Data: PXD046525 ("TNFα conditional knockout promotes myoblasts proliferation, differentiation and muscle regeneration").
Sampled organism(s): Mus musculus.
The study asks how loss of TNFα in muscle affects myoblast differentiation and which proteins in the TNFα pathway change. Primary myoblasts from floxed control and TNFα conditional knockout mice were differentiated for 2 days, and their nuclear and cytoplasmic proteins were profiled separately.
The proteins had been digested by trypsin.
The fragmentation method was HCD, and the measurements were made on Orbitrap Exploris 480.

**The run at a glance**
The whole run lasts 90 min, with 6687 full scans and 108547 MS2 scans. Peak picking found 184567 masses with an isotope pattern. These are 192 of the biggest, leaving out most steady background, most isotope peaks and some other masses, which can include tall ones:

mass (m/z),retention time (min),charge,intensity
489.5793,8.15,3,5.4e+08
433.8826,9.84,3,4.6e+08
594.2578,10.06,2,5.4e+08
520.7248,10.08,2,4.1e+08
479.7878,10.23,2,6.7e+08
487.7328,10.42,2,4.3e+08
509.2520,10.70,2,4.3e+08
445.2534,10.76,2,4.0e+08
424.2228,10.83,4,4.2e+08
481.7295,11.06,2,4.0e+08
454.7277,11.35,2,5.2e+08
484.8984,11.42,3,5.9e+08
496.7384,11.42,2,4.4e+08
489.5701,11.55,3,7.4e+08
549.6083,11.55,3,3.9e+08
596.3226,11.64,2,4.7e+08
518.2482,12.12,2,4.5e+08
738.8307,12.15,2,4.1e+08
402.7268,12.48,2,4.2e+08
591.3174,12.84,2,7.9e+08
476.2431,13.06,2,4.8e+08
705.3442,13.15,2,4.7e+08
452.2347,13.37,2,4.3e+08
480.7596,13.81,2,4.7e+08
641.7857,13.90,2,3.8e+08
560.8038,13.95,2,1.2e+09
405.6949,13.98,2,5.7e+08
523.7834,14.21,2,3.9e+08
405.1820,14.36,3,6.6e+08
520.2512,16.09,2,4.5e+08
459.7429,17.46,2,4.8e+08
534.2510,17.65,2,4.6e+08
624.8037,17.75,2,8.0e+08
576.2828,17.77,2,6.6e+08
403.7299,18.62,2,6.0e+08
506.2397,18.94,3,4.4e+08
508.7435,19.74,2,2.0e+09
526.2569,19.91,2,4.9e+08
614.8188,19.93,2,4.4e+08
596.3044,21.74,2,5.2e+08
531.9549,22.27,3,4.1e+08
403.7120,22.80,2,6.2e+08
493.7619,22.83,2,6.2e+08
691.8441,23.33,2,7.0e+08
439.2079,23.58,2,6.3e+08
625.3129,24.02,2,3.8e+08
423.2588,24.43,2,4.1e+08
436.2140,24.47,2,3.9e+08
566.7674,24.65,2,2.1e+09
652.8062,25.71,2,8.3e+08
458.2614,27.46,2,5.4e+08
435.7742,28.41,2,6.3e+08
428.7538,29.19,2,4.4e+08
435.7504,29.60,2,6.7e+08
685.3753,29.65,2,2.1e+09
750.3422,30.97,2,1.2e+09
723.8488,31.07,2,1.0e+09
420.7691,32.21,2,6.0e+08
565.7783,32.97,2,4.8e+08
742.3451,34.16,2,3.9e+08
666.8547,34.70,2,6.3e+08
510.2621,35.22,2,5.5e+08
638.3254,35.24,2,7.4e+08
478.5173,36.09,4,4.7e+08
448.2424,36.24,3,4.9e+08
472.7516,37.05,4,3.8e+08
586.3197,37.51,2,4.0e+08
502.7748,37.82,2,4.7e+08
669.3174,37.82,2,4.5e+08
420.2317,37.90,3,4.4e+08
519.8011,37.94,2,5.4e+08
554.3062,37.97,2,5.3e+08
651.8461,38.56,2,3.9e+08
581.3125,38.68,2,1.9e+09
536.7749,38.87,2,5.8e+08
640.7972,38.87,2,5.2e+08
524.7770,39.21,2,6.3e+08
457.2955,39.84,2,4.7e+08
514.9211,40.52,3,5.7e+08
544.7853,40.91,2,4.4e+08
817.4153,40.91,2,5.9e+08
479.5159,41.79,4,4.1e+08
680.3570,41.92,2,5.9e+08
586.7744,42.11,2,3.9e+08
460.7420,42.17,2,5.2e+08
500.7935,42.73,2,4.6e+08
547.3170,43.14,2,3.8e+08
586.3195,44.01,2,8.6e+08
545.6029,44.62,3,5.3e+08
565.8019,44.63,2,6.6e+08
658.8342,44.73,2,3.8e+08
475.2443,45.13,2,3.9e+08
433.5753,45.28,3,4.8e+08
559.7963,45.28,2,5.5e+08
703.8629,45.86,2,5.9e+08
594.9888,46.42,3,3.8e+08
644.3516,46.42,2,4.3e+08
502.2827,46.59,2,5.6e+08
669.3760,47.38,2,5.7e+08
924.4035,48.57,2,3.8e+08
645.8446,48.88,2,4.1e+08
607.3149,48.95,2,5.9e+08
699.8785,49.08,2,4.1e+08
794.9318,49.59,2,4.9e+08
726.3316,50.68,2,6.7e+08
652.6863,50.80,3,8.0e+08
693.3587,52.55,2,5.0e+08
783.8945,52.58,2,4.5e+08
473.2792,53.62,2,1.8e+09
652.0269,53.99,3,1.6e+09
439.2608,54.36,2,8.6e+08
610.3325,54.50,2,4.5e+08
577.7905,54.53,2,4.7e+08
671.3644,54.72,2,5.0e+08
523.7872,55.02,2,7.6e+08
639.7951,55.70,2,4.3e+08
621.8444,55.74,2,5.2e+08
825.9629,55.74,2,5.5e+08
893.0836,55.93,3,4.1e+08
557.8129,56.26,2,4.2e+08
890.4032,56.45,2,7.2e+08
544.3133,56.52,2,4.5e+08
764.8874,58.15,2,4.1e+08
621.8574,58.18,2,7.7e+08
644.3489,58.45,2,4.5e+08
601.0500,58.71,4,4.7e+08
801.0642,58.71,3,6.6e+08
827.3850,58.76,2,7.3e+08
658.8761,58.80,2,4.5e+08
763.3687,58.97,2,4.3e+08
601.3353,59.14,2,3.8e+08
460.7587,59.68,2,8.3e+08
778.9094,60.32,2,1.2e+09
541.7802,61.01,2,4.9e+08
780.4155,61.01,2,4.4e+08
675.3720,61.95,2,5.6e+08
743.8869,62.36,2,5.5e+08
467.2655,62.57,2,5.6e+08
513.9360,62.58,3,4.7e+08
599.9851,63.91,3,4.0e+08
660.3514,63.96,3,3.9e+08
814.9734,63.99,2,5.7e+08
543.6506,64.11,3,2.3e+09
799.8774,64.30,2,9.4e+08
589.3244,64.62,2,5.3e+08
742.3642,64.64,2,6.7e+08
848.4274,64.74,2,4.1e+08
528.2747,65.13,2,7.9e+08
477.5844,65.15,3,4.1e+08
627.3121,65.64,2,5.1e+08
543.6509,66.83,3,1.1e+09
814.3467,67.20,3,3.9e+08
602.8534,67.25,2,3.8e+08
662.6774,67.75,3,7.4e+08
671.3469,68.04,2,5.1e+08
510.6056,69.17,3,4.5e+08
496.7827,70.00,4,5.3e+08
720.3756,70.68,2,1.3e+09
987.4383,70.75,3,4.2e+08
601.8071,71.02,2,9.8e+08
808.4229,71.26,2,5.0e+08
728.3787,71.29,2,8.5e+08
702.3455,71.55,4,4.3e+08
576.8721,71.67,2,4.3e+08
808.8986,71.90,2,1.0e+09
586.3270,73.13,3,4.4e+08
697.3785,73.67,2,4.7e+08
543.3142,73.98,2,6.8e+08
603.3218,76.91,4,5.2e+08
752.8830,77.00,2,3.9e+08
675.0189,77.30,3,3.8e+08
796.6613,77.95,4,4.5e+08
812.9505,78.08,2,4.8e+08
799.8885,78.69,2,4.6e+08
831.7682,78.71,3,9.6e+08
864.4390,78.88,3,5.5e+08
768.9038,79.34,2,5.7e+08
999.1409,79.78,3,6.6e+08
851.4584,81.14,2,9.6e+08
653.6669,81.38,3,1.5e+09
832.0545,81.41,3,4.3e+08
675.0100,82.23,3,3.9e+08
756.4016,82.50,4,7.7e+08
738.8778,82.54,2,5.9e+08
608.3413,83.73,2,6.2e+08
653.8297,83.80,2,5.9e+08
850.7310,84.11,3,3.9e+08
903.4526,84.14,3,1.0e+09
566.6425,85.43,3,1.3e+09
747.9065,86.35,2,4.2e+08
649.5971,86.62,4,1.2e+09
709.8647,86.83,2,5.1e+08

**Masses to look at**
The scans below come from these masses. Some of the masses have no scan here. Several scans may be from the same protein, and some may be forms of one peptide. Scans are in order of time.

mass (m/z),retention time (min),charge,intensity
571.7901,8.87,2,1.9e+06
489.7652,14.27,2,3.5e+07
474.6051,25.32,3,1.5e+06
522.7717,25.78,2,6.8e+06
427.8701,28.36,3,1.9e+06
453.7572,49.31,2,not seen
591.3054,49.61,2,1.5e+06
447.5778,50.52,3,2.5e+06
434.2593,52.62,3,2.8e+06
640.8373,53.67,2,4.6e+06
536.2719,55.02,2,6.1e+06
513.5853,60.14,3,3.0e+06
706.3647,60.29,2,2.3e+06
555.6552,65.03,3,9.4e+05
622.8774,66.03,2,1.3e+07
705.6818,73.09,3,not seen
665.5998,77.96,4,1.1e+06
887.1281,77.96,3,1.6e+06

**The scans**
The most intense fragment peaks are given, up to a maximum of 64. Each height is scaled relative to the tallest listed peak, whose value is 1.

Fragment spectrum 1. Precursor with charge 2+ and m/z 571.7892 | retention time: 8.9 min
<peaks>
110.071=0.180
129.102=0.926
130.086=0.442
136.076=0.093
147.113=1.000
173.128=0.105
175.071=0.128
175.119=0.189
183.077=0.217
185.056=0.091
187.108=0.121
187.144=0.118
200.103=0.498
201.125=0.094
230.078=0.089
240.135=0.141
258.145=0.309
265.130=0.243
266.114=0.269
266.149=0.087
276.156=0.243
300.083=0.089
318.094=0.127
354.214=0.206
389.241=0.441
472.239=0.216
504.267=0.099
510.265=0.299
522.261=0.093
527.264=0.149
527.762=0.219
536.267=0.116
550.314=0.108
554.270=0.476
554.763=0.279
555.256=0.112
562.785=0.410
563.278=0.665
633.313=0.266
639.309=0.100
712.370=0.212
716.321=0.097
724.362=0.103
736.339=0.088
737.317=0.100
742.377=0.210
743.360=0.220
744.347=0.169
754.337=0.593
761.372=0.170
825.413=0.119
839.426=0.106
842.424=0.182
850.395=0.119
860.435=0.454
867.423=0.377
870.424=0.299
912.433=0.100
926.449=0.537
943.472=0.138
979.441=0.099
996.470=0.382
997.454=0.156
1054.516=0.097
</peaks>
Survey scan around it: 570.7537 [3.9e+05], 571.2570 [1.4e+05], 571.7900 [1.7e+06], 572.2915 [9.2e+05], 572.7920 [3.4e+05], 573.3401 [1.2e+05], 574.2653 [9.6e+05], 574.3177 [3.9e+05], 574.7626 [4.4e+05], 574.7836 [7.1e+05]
Ranked matches:
  AQYYLDLEK, probability 98%
Interpreted peaks: 147.113 (y1) | 129.102 (y1-18) | 563.278 (p-17^2) | 754.337 (b6) | 926.449 (y7-17) | 200.103 (b2) | 130.086 (y1-17) | 389.241 (y3) | 562.785 (p-18^2) | 996.470 (b8) | 867.423 (b7) | 258.145 (y2-18) | 276.156 (y2) | 527.762 (y8-17^2) | 183.077 (b2-17) | 472.239 (y7^2) | 527.264 (y8-18^2) | 943.472 (y7) | 850.395 (b7-17) | 536.267 (y8^2) | 839.426 (a7) | 737.317 (b6-17) | 639.309 (b5) | 979.441 (b8-17) | 504.267 (y4) | 1054.516 (y8-17) | 136.076 (imm(Y)) | 736.339 (b6-18)

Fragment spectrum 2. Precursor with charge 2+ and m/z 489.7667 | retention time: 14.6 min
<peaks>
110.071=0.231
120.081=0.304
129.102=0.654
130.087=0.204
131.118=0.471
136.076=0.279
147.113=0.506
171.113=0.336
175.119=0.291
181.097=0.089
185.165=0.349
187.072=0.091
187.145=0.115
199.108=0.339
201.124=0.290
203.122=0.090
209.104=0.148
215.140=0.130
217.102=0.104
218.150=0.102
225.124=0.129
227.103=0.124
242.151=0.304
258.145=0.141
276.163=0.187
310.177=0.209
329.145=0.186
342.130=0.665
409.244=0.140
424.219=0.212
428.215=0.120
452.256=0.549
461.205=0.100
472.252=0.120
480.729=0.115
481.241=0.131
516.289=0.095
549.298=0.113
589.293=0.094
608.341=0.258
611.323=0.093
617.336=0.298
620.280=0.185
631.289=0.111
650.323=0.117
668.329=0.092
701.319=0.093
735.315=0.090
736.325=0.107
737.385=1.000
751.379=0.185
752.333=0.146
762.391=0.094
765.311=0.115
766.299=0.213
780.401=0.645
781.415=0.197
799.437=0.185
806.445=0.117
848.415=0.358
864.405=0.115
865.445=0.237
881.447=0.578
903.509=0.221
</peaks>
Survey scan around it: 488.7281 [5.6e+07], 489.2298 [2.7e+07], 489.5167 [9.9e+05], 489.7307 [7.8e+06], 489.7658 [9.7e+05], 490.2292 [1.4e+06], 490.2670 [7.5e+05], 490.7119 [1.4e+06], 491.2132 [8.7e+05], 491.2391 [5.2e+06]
Ranked matches:
  LQEAQVYK, probability 99%
Interpreted peaks: 737.385 (y6) | 129.102 (y1-18) | 147.113 (y1) | 848.415 (y7-17) | 242.151 (b2) | 136.076 (imm(Y)) | 608.341 (y5) | 865.445 (y7) | 424.219 (b4-18) | 310.177 (y2) | 130.087 (y1-17) | 329.145 (internal-QEA) | 409.244 (y3) | 225.124 (b2-17) | 428.215 (internal-EAQV)

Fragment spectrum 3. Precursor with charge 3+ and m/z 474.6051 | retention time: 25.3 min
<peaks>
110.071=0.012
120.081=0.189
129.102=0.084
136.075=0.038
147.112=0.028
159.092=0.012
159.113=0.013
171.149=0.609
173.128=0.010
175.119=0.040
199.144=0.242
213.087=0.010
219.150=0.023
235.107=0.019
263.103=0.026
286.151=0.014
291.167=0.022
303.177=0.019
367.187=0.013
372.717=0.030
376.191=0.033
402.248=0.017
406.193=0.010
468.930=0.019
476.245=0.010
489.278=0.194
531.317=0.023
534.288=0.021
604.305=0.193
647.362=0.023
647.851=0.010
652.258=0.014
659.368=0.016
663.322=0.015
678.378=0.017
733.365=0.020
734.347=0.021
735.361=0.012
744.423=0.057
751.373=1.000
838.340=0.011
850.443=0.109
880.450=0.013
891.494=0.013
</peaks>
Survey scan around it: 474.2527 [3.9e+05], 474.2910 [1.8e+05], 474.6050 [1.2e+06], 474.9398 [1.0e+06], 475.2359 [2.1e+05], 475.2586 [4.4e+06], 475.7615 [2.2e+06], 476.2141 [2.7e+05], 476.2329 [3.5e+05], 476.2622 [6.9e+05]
Ranked matches:
  KTTSLFPIKN(deam)GSK, probability 90%
Interpreted peaks: 120.081 (imm(F)) | 129.102 (y1-18) | 744.423 (y7) | 372.717 (y7^2) | 147.112 (y1) | 531.317 (b5) | 291.167 (y3) | 534.288 (y5) | 468.930 (p-17^3) | 678.378 (b6) | 891.494 (y8) | 406.193 (y4)

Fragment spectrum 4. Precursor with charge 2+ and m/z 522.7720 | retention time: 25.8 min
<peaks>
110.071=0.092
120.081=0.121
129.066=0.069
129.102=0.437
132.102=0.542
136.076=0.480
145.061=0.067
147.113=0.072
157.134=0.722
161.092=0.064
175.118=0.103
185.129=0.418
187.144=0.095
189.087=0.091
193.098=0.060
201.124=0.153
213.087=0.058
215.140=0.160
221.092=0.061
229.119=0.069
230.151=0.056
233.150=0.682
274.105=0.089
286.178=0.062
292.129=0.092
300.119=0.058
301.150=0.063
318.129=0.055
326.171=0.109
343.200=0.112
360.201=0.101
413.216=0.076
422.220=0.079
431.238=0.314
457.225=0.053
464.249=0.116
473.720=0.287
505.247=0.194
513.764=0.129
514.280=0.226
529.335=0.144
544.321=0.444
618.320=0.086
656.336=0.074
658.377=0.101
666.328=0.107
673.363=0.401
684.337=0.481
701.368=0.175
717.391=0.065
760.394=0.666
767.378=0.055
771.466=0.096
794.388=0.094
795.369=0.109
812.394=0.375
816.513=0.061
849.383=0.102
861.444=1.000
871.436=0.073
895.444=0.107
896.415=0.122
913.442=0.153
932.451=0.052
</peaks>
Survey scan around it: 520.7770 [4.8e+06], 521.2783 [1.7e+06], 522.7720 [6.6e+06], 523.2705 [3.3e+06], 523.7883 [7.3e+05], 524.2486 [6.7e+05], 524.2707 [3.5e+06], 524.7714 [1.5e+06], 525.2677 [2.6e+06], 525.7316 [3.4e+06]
Ranked matches:
  KTYAGYQTL, probability 99%
Interpreted peaks: 233.150 (y2) | 132.102 (y1) | 684.337 (b6) | 136.076 (imm(Y)) | 812.394 (b7) | 215.140 (y2-18) | 913.442 (b8) | 513.764 (p-18^2) | 896.415 (b8-17) | 464.249 (b4) | 343.200 (y3-18) | 795.369 (b7-17) | 666.328 (b6-18) | 794.388 (b7-18) | 292.129 (internal-YAG) | 230.151 (b2) | 457.225 (b8^2)
Probable co-eluting peptide: ALTSELANAR (2+), giving 175.118 (y1) | 185.129 (b2) | 286.178 (b3) | 360.201 (y3) | 431.238 (y4) | 544.321 (y5) | 673.363 (y6) | 760.394 (y7) | 861.444 (y8)

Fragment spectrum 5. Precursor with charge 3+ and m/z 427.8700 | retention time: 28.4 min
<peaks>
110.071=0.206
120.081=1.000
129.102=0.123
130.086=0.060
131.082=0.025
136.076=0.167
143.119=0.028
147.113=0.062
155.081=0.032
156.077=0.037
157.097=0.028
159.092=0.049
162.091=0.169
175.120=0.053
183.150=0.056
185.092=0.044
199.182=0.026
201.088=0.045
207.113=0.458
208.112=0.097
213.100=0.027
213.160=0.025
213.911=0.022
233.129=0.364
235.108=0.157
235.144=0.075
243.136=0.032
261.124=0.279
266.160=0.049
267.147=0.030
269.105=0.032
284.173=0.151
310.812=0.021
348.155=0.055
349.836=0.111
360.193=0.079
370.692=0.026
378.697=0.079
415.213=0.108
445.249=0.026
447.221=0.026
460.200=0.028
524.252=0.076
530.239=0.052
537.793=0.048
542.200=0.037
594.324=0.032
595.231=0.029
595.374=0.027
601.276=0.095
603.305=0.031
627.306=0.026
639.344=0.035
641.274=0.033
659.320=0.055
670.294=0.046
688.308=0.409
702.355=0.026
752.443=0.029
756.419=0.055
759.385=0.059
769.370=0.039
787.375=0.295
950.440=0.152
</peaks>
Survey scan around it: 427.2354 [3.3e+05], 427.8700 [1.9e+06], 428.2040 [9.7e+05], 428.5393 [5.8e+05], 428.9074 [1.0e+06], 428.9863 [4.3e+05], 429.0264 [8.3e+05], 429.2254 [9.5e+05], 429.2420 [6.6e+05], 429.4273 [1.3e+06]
Ranked matches:
  FSPYVSADMHK, probability 99%
Interpreted peaks: 120.081 (imm(F)) | 207.113 (a2) | 688.308 (y6) | 233.129 (internal-PY-28) | 787.375 (y7) | 261.124 (internal-PY) | 110.071 (imm(H)) | 136.076 (imm(Y)) | 235.108 (b2) | 950.440 (y8) | 284.173 (y2) | 129.102 (y1-18) | 349.836 (y9^3) | 415.213 (y3) | 208.112 (y3^2) | 601.276 (y5) | 360.193 (internal-PYV) | 524.252 (y9^2) | 147.113 (y1) | 130.086 (y1-17) | 348.155 (internal-SPY) | 530.239 (y4) | 266.160 (y2-18) | 670.294 (y6-18) | 185.092 (internal-SP) | 769.370 (y7-18) | 269.105 (internal-MH) | 267.147 (y2-17) | 157.097 (internal-SP-28) | 447.221 (internal-SPYV)

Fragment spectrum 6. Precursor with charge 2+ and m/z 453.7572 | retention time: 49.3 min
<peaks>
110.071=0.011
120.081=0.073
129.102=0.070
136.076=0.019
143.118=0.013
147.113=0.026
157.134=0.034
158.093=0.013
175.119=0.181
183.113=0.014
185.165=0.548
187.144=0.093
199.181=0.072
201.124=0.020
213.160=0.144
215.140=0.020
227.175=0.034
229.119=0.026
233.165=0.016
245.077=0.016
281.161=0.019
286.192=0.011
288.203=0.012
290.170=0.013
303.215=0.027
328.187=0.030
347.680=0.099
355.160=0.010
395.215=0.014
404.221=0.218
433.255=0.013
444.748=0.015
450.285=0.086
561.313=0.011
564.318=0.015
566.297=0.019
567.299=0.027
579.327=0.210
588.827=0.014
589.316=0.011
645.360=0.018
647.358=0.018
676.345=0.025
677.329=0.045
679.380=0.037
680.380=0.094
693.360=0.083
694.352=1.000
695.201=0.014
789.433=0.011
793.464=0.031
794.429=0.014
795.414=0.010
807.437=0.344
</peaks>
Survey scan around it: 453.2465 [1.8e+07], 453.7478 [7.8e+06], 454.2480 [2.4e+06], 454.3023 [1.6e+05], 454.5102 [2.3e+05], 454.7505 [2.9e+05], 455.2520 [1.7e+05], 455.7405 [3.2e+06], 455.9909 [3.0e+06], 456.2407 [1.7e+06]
Ranked matches:
  LVDEKFR, probability 55%
  VLDEKFR, probability 25%
The order of two neighbouring residues is in doubt.
Interpreted peaks under the best match: 694.352 (y5) | 185.165 (a2) | 579.327 (y4) | 175.119 (y1) | 213.160 (b2) | 347.680 (y5^2) | 450.285 (y3) | 120.081 (imm(F)) | 677.329 (y5-17) | 328.187 (b3) | 676.345 (y5-18) | 281.161 (y4-18^2) | 245.077 (internal-DE) | 444.748 (p-18^2) | 433.255 (y3-17) | 290.170 (y4^2) | 158.093 (y1-17) | 561.313 (y4-18)

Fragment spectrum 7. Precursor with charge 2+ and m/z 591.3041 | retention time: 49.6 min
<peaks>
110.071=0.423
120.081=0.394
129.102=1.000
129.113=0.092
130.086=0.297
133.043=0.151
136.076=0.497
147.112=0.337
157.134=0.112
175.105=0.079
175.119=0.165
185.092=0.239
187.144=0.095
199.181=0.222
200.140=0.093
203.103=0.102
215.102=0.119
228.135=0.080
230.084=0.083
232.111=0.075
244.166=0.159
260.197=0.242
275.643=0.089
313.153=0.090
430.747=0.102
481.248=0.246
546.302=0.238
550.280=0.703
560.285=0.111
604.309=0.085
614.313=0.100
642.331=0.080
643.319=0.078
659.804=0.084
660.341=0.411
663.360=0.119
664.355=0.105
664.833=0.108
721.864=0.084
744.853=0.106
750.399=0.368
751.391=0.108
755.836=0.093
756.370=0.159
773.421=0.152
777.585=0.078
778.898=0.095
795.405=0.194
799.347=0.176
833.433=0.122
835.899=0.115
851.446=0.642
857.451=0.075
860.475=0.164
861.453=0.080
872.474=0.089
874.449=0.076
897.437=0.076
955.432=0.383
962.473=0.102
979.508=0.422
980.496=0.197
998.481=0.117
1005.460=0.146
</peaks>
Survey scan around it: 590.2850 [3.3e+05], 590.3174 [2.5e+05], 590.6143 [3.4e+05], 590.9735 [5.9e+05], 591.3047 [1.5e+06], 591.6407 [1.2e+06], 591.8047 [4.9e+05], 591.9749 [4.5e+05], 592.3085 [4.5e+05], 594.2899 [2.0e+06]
Ranked matches:
  TTQTSLPMFR, probability 99%
Interpreted peaks: 550.280 (y4) | 851.446 (y7) | 979.508 (y8) | 120.081 (imm(F)) | 750.399 (y6) | 481.248 (y8-18^2) | 185.092 (b2-18) | 175.119 (y1) | 833.433 (y7-18) | 663.360 (y5) | 962.473 (y8-17) | 203.103 (b2) | 614.313 (b6-18) | 129.113 (imm(R)) | 313.153 (b3-18)

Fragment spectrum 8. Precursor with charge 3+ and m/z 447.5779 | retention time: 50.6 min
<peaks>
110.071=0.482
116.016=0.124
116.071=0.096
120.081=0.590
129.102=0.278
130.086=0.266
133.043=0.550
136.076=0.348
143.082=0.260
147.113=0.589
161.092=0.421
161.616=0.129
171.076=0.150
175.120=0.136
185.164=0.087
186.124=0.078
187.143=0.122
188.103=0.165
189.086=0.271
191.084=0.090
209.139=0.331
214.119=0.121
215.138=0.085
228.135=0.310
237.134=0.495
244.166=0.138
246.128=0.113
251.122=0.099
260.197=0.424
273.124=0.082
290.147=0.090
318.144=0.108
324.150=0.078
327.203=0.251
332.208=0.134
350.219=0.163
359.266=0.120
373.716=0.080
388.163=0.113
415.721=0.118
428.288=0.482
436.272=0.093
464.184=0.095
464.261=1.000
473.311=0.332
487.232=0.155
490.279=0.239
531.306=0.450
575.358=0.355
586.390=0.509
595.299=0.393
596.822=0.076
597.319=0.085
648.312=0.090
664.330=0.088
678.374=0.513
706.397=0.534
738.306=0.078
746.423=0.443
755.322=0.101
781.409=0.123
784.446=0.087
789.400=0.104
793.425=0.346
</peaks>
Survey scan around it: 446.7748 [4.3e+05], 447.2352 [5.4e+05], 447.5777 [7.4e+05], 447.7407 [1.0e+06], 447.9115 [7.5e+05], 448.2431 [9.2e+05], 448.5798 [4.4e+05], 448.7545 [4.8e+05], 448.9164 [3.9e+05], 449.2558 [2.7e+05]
Ranked matches:
  HVINMC(cam)LNVIK, probability 99%
Interpreted peaks: 464.261 (b4) | 147.113 (y1) | 133.043 (imm(C(cam))) | 586.390 (y5) | 237.134 (b2) | 110.071 (imm(H)) | 746.423 (y6) | 260.197 (y2) | 595.299 (b5) | 473.311 (y4) | 209.139 (a2) | 129.102 (y1-18) | 130.086 (y1-17) | 327.203 (internal-VIN) | 350.219 (b3) | 487.232 (internal-C(cam)LNV) | 332.208 (b3-18) | 359.266 (y3) | 388.163 (internal-C(cam)LN) | 373.716 (y6^2) | 738.306 (b6-17)

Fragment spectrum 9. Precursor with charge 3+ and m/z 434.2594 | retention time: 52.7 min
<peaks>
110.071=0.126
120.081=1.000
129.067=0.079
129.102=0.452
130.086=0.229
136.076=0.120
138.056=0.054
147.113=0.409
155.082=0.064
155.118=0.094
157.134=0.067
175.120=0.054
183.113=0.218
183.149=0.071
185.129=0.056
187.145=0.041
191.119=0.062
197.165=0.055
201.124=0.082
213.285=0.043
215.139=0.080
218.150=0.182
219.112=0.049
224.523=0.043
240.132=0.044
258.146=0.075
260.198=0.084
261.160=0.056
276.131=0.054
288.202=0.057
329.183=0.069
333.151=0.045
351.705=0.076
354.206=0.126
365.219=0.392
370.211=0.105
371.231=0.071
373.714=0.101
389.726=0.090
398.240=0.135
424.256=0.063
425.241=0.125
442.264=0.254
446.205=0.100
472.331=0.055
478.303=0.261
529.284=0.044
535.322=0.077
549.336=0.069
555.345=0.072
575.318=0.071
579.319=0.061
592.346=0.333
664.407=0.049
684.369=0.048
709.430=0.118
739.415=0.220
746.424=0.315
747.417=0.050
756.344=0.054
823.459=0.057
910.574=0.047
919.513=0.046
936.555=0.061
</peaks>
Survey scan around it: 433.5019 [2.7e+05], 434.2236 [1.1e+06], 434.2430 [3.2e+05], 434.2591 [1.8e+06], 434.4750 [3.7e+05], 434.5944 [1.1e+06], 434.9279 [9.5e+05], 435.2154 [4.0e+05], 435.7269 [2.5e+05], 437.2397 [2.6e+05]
Ranked matches:
  KELALNT(-h2o)ALFAK, probability 85%
Interpreted peaks: 120.081 (imm(F)) | 129.102 (y1-18) | 147.113 (y1) | 365.219 (y3) | 746.424 (y7) | 478.303 (y4) | 442.264 (b4) | 130.086 (y1-17) | 183.113 (y3^2) | 218.150 (y2) | 354.206 (b3-17) | 425.241 (b4-17) | 373.714 (y7^2) | 201.124 (y2-17) | 258.146 (b2) | 555.345 (b5) | 371.231 (b3) | 549.336 (y5) | 157.134 (internal-LA-28) | 155.082 (internal-T(-h2o)A) | 424.256 (b4-18) | 191.119 (internal-FA-28) | 936.555 (b9) | 823.459 (b8) | 185.129 (internal-LA) | 261.160 (internal-LF) | 219.112 (internal-FA) | 919.513 (b9-17) | 240.132 (b2-18)

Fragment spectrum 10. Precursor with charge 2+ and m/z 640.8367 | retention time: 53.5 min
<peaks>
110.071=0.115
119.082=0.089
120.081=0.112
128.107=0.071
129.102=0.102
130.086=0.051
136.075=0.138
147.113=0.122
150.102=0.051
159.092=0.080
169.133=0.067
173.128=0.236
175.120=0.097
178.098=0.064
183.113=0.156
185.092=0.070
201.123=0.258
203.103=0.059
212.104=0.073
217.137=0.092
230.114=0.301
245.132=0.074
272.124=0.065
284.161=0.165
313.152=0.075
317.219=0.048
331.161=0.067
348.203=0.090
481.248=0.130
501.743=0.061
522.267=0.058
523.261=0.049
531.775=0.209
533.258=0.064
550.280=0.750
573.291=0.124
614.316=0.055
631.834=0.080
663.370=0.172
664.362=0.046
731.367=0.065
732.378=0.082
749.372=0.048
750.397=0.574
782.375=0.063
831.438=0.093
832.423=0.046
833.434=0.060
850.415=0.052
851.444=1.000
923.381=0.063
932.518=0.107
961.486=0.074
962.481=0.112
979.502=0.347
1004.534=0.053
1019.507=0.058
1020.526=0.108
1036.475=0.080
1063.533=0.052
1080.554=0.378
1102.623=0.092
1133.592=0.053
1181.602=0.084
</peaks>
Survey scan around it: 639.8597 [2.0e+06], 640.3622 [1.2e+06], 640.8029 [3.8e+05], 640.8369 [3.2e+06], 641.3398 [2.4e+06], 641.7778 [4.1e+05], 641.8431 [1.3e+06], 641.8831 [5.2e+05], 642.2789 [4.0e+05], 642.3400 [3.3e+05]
Against scan 7, the neutral mass is about 99.07 Da heavier. Shared peaks include scan 7's y1, y4, y5, y6, y7 and y8.
Ranked matches:
  VTTQTSLPMFR, probability 99%
Interpreted peaks: 851.444 (y7) | 550.280 (y4) | 750.397 (y6) | 1080.554 (y9) | 979.502 (y8) | 230.114 (internal-TQ) | 201.123 (b2) | 173.128 (a2) | 531.775 (y9-18^2) | 663.370 (y5) | 284.161 (b3-18) | 183.113 (b2-18) | 481.248 (y8-18^2) | 962.481 (y8-17) | 120.081 (imm(F)) | 175.120 (y1) | 1181.602 (y10) | 732.378 (y6-18) | 631.834 (p-18^2) | 313.152 (internal-TTQ-18) | 961.486 (y8-18) | 212.104 (internal-TQ-18) | 185.092 (internal-TT-18) | 331.161 (internal-TTQ) | 533.258 (y4-17) | 833.434 (y7-18) | 203.103 (internal-TT) | 1063.533 (y9-17)

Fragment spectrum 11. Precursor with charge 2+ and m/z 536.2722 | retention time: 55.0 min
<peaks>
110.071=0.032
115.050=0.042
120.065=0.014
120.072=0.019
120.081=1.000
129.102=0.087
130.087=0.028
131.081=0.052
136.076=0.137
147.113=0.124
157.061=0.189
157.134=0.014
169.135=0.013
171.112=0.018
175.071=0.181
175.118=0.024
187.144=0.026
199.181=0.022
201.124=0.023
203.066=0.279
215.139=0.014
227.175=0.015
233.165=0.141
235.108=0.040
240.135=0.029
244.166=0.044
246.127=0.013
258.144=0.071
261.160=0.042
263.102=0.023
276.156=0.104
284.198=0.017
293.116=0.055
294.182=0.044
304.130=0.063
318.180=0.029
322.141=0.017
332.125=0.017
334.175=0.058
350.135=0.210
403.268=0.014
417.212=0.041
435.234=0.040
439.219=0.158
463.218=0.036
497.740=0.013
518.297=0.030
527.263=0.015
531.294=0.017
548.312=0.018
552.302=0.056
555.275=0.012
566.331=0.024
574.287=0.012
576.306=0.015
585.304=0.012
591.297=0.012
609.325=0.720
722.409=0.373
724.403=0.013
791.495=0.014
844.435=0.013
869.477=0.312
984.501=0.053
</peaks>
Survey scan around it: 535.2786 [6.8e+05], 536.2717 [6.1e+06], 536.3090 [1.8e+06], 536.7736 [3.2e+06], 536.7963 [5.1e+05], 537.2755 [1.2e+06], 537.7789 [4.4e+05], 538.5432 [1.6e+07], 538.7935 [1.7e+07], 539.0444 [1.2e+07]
Ranked matches:
  SDFLGLYEK, probability 99%
Interpreted peaks: 120.081 (imm(F)) | 609.325 (y5) | 722.409 (y6) | 869.477 (y7) | 203.066 (b2) | 350.135 (b3) | 175.071 (a2) | 439.219 (y3) | 233.165 (internal-FL-28) | 136.076 (imm(Y)) | 147.113 (y1) | 276.156 (y2) | 129.102 (y1-18) | 258.144 (y2-18) | 334.175 (internal-GLY) | 552.302 (y4) | 293.116 (internal-YE) | 984.501 (y8) | 261.160 (internal-FL) | 235.108 (internal-DF-28) | 463.218 (b4) | 318.180 (internal-FLG) | 130.087 (y1-17) | 263.102 (internal-DF) | 171.112 (internal-LG) | 332.125 (b3-18) | 322.141 (a3) | 284.198 (internal-LGL) | 527.263 (p-18^2)

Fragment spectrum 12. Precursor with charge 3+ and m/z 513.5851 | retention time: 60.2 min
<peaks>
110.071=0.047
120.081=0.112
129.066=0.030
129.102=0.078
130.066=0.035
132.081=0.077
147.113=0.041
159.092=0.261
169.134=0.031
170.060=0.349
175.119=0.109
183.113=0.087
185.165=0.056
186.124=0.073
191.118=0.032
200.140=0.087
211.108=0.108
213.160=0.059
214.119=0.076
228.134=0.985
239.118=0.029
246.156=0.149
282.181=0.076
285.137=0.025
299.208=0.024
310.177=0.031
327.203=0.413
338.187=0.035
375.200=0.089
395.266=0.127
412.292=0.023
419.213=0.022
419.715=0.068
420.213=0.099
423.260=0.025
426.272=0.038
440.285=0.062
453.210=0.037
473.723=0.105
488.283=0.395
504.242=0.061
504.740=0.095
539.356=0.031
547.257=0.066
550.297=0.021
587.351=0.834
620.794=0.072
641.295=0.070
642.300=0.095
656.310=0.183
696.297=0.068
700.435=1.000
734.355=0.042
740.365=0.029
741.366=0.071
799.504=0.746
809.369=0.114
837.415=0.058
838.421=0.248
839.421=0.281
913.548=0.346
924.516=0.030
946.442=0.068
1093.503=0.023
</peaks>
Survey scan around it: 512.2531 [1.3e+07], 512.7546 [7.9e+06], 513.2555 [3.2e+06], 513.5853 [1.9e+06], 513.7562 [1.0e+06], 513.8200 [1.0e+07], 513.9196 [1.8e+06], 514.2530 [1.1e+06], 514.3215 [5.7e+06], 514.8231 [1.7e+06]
Ranked matches:
  AGVAFFHLQDYDR, probability 99%
Interpreted peaks: 228.134 (b3) | 656.310 (y10^2) | 120.081 (imm(F)) | 175.119 (y1) | 473.723 (y7^2) | 200.140 (a3) | 620.794 (y9^2) | 696.297 (y5) | 946.442 (y7) | 547.257 (y8^2) | 110.071 (imm(H)) | 734.355 (y12^2) | 453.210 (y3) | 129.066 (b2) | 1093.503 (y8)
Probable co-eluting peptide: INVLVLEAR (2+), giving 246.156 (y2) | 327.203 (b3) | 375.200 (y3) | 440.285 (b4) | 488.283 (y4) | 539.356 (b5) | 587.351 (y5) | 700.435 (y6) | 799.504 (y7) | 913.548 (y8)

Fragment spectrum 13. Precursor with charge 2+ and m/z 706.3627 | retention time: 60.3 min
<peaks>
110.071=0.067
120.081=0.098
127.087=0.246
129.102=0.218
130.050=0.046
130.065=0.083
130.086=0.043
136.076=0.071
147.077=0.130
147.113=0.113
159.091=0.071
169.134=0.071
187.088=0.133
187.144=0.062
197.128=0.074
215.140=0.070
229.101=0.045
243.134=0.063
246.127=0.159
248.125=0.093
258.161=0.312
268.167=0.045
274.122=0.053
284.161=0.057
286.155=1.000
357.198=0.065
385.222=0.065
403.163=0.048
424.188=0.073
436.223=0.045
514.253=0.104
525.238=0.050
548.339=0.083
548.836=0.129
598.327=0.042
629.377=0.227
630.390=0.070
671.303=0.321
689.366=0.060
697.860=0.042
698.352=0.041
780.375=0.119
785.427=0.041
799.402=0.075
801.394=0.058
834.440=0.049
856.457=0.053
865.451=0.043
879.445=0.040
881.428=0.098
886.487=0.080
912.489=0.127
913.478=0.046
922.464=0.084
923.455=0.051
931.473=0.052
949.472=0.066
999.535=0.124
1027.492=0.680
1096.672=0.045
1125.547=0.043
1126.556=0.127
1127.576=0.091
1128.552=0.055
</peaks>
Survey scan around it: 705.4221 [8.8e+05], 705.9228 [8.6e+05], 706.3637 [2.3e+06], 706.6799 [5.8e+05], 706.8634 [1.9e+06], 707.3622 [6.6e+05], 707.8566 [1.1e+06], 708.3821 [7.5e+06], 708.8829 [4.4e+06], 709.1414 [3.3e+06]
Ranked matches:
  VWVPMKPYYTQ, probability 90%
Interpreted peaks: 286.155 (b2) | 1027.492 (y8) | 671.303 (y5) | 258.161 (a2) | 147.077 (y1) | 1126.556 (y9) | 780.375 (internal-PMKPYY) | 514.253 (y8^2) | 248.125 (y2) | 799.402 (y6) | 197.128 (internal-VP) | 424.188 (internal-PYY) | 169.134 (internal-VP-28) | 136.076 (imm(Y)) | 159.091 (imm(W)) | 357.198 (internal-PMK) | 385.222 (b3) | 525.238 (internal-PYYT) | 130.050 (y1-17) | 229.101 (internal-PM)

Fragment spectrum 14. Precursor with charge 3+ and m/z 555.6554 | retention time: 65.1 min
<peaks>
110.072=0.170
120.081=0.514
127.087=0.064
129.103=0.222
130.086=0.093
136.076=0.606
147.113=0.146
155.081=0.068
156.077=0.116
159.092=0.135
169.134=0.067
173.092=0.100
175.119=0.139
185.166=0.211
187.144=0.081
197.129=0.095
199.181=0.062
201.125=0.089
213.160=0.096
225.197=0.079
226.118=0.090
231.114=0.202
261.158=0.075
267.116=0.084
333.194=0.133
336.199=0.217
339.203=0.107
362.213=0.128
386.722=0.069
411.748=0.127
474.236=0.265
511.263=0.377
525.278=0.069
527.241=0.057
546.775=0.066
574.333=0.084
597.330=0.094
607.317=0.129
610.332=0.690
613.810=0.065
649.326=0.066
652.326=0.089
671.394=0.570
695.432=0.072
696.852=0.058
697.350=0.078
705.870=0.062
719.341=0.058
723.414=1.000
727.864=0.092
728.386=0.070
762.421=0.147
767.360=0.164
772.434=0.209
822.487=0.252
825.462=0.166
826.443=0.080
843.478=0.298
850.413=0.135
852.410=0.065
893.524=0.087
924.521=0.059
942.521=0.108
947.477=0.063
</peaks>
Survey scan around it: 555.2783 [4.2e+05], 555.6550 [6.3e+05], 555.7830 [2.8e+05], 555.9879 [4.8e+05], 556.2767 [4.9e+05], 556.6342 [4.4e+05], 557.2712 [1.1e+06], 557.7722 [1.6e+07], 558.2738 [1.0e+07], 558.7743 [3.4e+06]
Ranked matches:
  RPAADVLVATPGALWK, probability 99%
Interpreted peaks: 723.414 (b7) | 610.332 (b6) | 671.394 (y6) | 511.263 (b5) | 843.478 (y8) | 822.487 (b8) | 129.103 (y1-18) | 336.199 (y6^2) | 185.166 (internal-VL-28) | 772.434 (y7) | 825.462 (y8-18) | 147.113 (y1) | 159.092 (imm(W)) | 333.194 (y2) | 362.213 (b7^2) | 411.748 (b8^2) | 339.203 (internal-PGAL) | 173.092 (internal-AT) | 213.160 (internal-VL) | 130.086 (y1-17) | 226.118 (internal-PGA) | 893.524 (b9) | 574.333 (y5) | 826.443 (y8-17) | 386.722 (y7^2) | 155.081 (internal-PG) | 127.087 (internal-PG-28) | 924.521 (y9-18)

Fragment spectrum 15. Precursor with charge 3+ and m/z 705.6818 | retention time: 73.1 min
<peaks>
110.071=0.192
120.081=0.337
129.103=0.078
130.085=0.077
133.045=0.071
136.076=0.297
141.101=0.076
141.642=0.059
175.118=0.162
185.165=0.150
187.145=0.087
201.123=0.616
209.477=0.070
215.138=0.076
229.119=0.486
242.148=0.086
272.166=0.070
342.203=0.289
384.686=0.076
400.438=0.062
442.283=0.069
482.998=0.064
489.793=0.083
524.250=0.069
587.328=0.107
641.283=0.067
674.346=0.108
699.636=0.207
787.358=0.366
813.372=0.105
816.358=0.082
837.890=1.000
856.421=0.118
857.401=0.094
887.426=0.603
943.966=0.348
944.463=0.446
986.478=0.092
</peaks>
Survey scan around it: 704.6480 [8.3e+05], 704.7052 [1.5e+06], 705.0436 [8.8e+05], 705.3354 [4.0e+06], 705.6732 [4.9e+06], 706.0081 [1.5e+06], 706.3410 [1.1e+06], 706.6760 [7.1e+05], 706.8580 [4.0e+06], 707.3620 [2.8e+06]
Ranked matches:
  DLLVTGAYEITDQSGGAGGLR plus a sodium ion in place of a proton (+21.982 Da), site not determined, probability 40%
Interpreted peaks: 837.890 (y17^2) | 201.123 (a2) | 887.426 (y18^2) | 229.119 (b2) | 944.463 (y19^2 13C) | 787.358 (y16^2) | 943.966 (y19^2) | 136.076 (imm(Y)) | 342.203 (b3) | 175.118 (y1) | 587.328 (y7) | 187.145 (internal-IT-28) | 215.138 (internal-IT)

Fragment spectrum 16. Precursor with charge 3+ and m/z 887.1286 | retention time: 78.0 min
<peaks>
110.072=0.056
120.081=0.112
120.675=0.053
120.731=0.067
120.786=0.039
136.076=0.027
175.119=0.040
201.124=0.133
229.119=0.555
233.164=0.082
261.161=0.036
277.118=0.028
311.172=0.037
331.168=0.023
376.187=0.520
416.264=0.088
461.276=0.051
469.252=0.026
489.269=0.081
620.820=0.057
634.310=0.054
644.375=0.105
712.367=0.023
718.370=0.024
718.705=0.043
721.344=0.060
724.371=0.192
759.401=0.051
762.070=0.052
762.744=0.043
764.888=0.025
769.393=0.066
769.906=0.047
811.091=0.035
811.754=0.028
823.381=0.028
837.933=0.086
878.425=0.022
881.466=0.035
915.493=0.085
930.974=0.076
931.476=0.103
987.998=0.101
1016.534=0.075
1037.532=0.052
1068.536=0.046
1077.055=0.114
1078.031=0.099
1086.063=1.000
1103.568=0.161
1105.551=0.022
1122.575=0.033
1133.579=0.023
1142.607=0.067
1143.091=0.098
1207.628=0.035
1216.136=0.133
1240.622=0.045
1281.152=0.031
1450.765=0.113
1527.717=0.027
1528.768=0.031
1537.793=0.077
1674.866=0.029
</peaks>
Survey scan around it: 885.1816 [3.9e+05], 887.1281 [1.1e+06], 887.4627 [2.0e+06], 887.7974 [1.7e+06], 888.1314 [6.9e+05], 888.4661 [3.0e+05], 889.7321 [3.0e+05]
Ranked matches:
  VEFLPVNWHSPLHSTGVDIDLQR, probability 99%
Interpreted peaks: 1086.063 (y19^2) | 229.119 (b2) | 376.187 (b3) | 1103.568 (y10) | 201.124 (a2) | 1216.136 (y21^2) | 1077.055 (y19-18^2) | 1450.765 (y13) | 120.081 (imm(F)) | 644.375 (y5) | 931.476 (y16^2 13C) | 987.998 (y17^2) | 416.264 (y3) | 837.933 (y15^2) | 915.493 (y8) | 233.164 (internal-FL-28) | 489.269 (b4) | 1537.793 (y14) | 930.974 (y16^2) | 1016.534 (y9) | 1142.607 (y20^2) | 769.393 (y14^2) | 721.344 (internal-PVNWHS) | 620.820 (y11^2) | 110.072 (imm(H)) | 634.310 (internal-PVNWH) | 1037.532 (y18^2) | 762.070 (y20^3) | 759.401 (y6) | 461.276 (a4) | 769.906 (b13-18^2) | 1240.622 (y11) | 175.119 (y1) | 311.172 (internal-PVN) | 261.161 (internal-FL) | 881.466 (p-17^3) | 1207.628 (y21-17^2) | 811.091 (y21^3) | 1122.575 (b9) | 1674.866 (y15) | 277.118 (internal-EF) | 1133.579 (y20-18^2) | 1105.551 (b9-17)

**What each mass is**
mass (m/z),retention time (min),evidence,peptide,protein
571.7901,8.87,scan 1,AQYYLDLEK,Mns1
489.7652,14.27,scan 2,LQEAQVYK,Ttc9c
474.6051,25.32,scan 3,KTTSLFPIKN(deam)GSK,Snx1
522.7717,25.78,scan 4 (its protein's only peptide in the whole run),KTYAGYQTL,Lamp2 (or a close relative) (rests on one peptide)
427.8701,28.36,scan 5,FSPYVSADMHK,Gps1
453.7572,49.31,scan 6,LVDEKFR (uncertain),"Mns1, if the peptide is right"
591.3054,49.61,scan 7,TTQTSLPMFR,Snx1
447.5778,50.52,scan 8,HVINMC(cam)LNVIK,Gps1
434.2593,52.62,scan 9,KELALNT(-h2o)ALFAK,Snx1
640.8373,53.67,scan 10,VTTQTSLPMFR,Snx1
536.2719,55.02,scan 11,SDFLGLYEK,Snx1
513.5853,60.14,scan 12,AGVAFFHLQDYDR,Ttc9c
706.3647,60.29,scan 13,VWVPMKPYYTQ,Atp5mj
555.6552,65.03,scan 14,RPAADVLVATPGALWK,Ddx28
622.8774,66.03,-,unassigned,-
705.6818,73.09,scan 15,"DLLVTGAYEITDQSGGAGGLR and a sodium ion in place of a proton (+21.982 Da), position not fixed by the fragments (only a guess)","Tmed10, if the peptide is right"
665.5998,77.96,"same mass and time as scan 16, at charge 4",VEFLPVNWHSPLHSTGVDIDLQR,Ddhd2
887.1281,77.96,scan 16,VEFLPVNWHSPLHSTGVDIDLQR,Ddhd2

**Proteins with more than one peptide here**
- Scans 2 and 12: 2 peptides of Tetratricopeptide repeat protein 9C (Ttc9c, Q810A3). These scans cover residues 5-12 and 114-126 of its 171 residues.
- Scans 3, 7, 9, 10 and 11: 5 peptides of Sorting nexin-1 (Snx1, Q9WV80). These scans cover residues 61-73, 167-177, 188-196 and 338-349 of its 522 residues.
- Scans 5 and 8: 2 peptides of COP9 signalosome complex subunit 1 (Gps1, Q99LD4). These scans cover residues 177-187 and 358-368 of its 471 residues.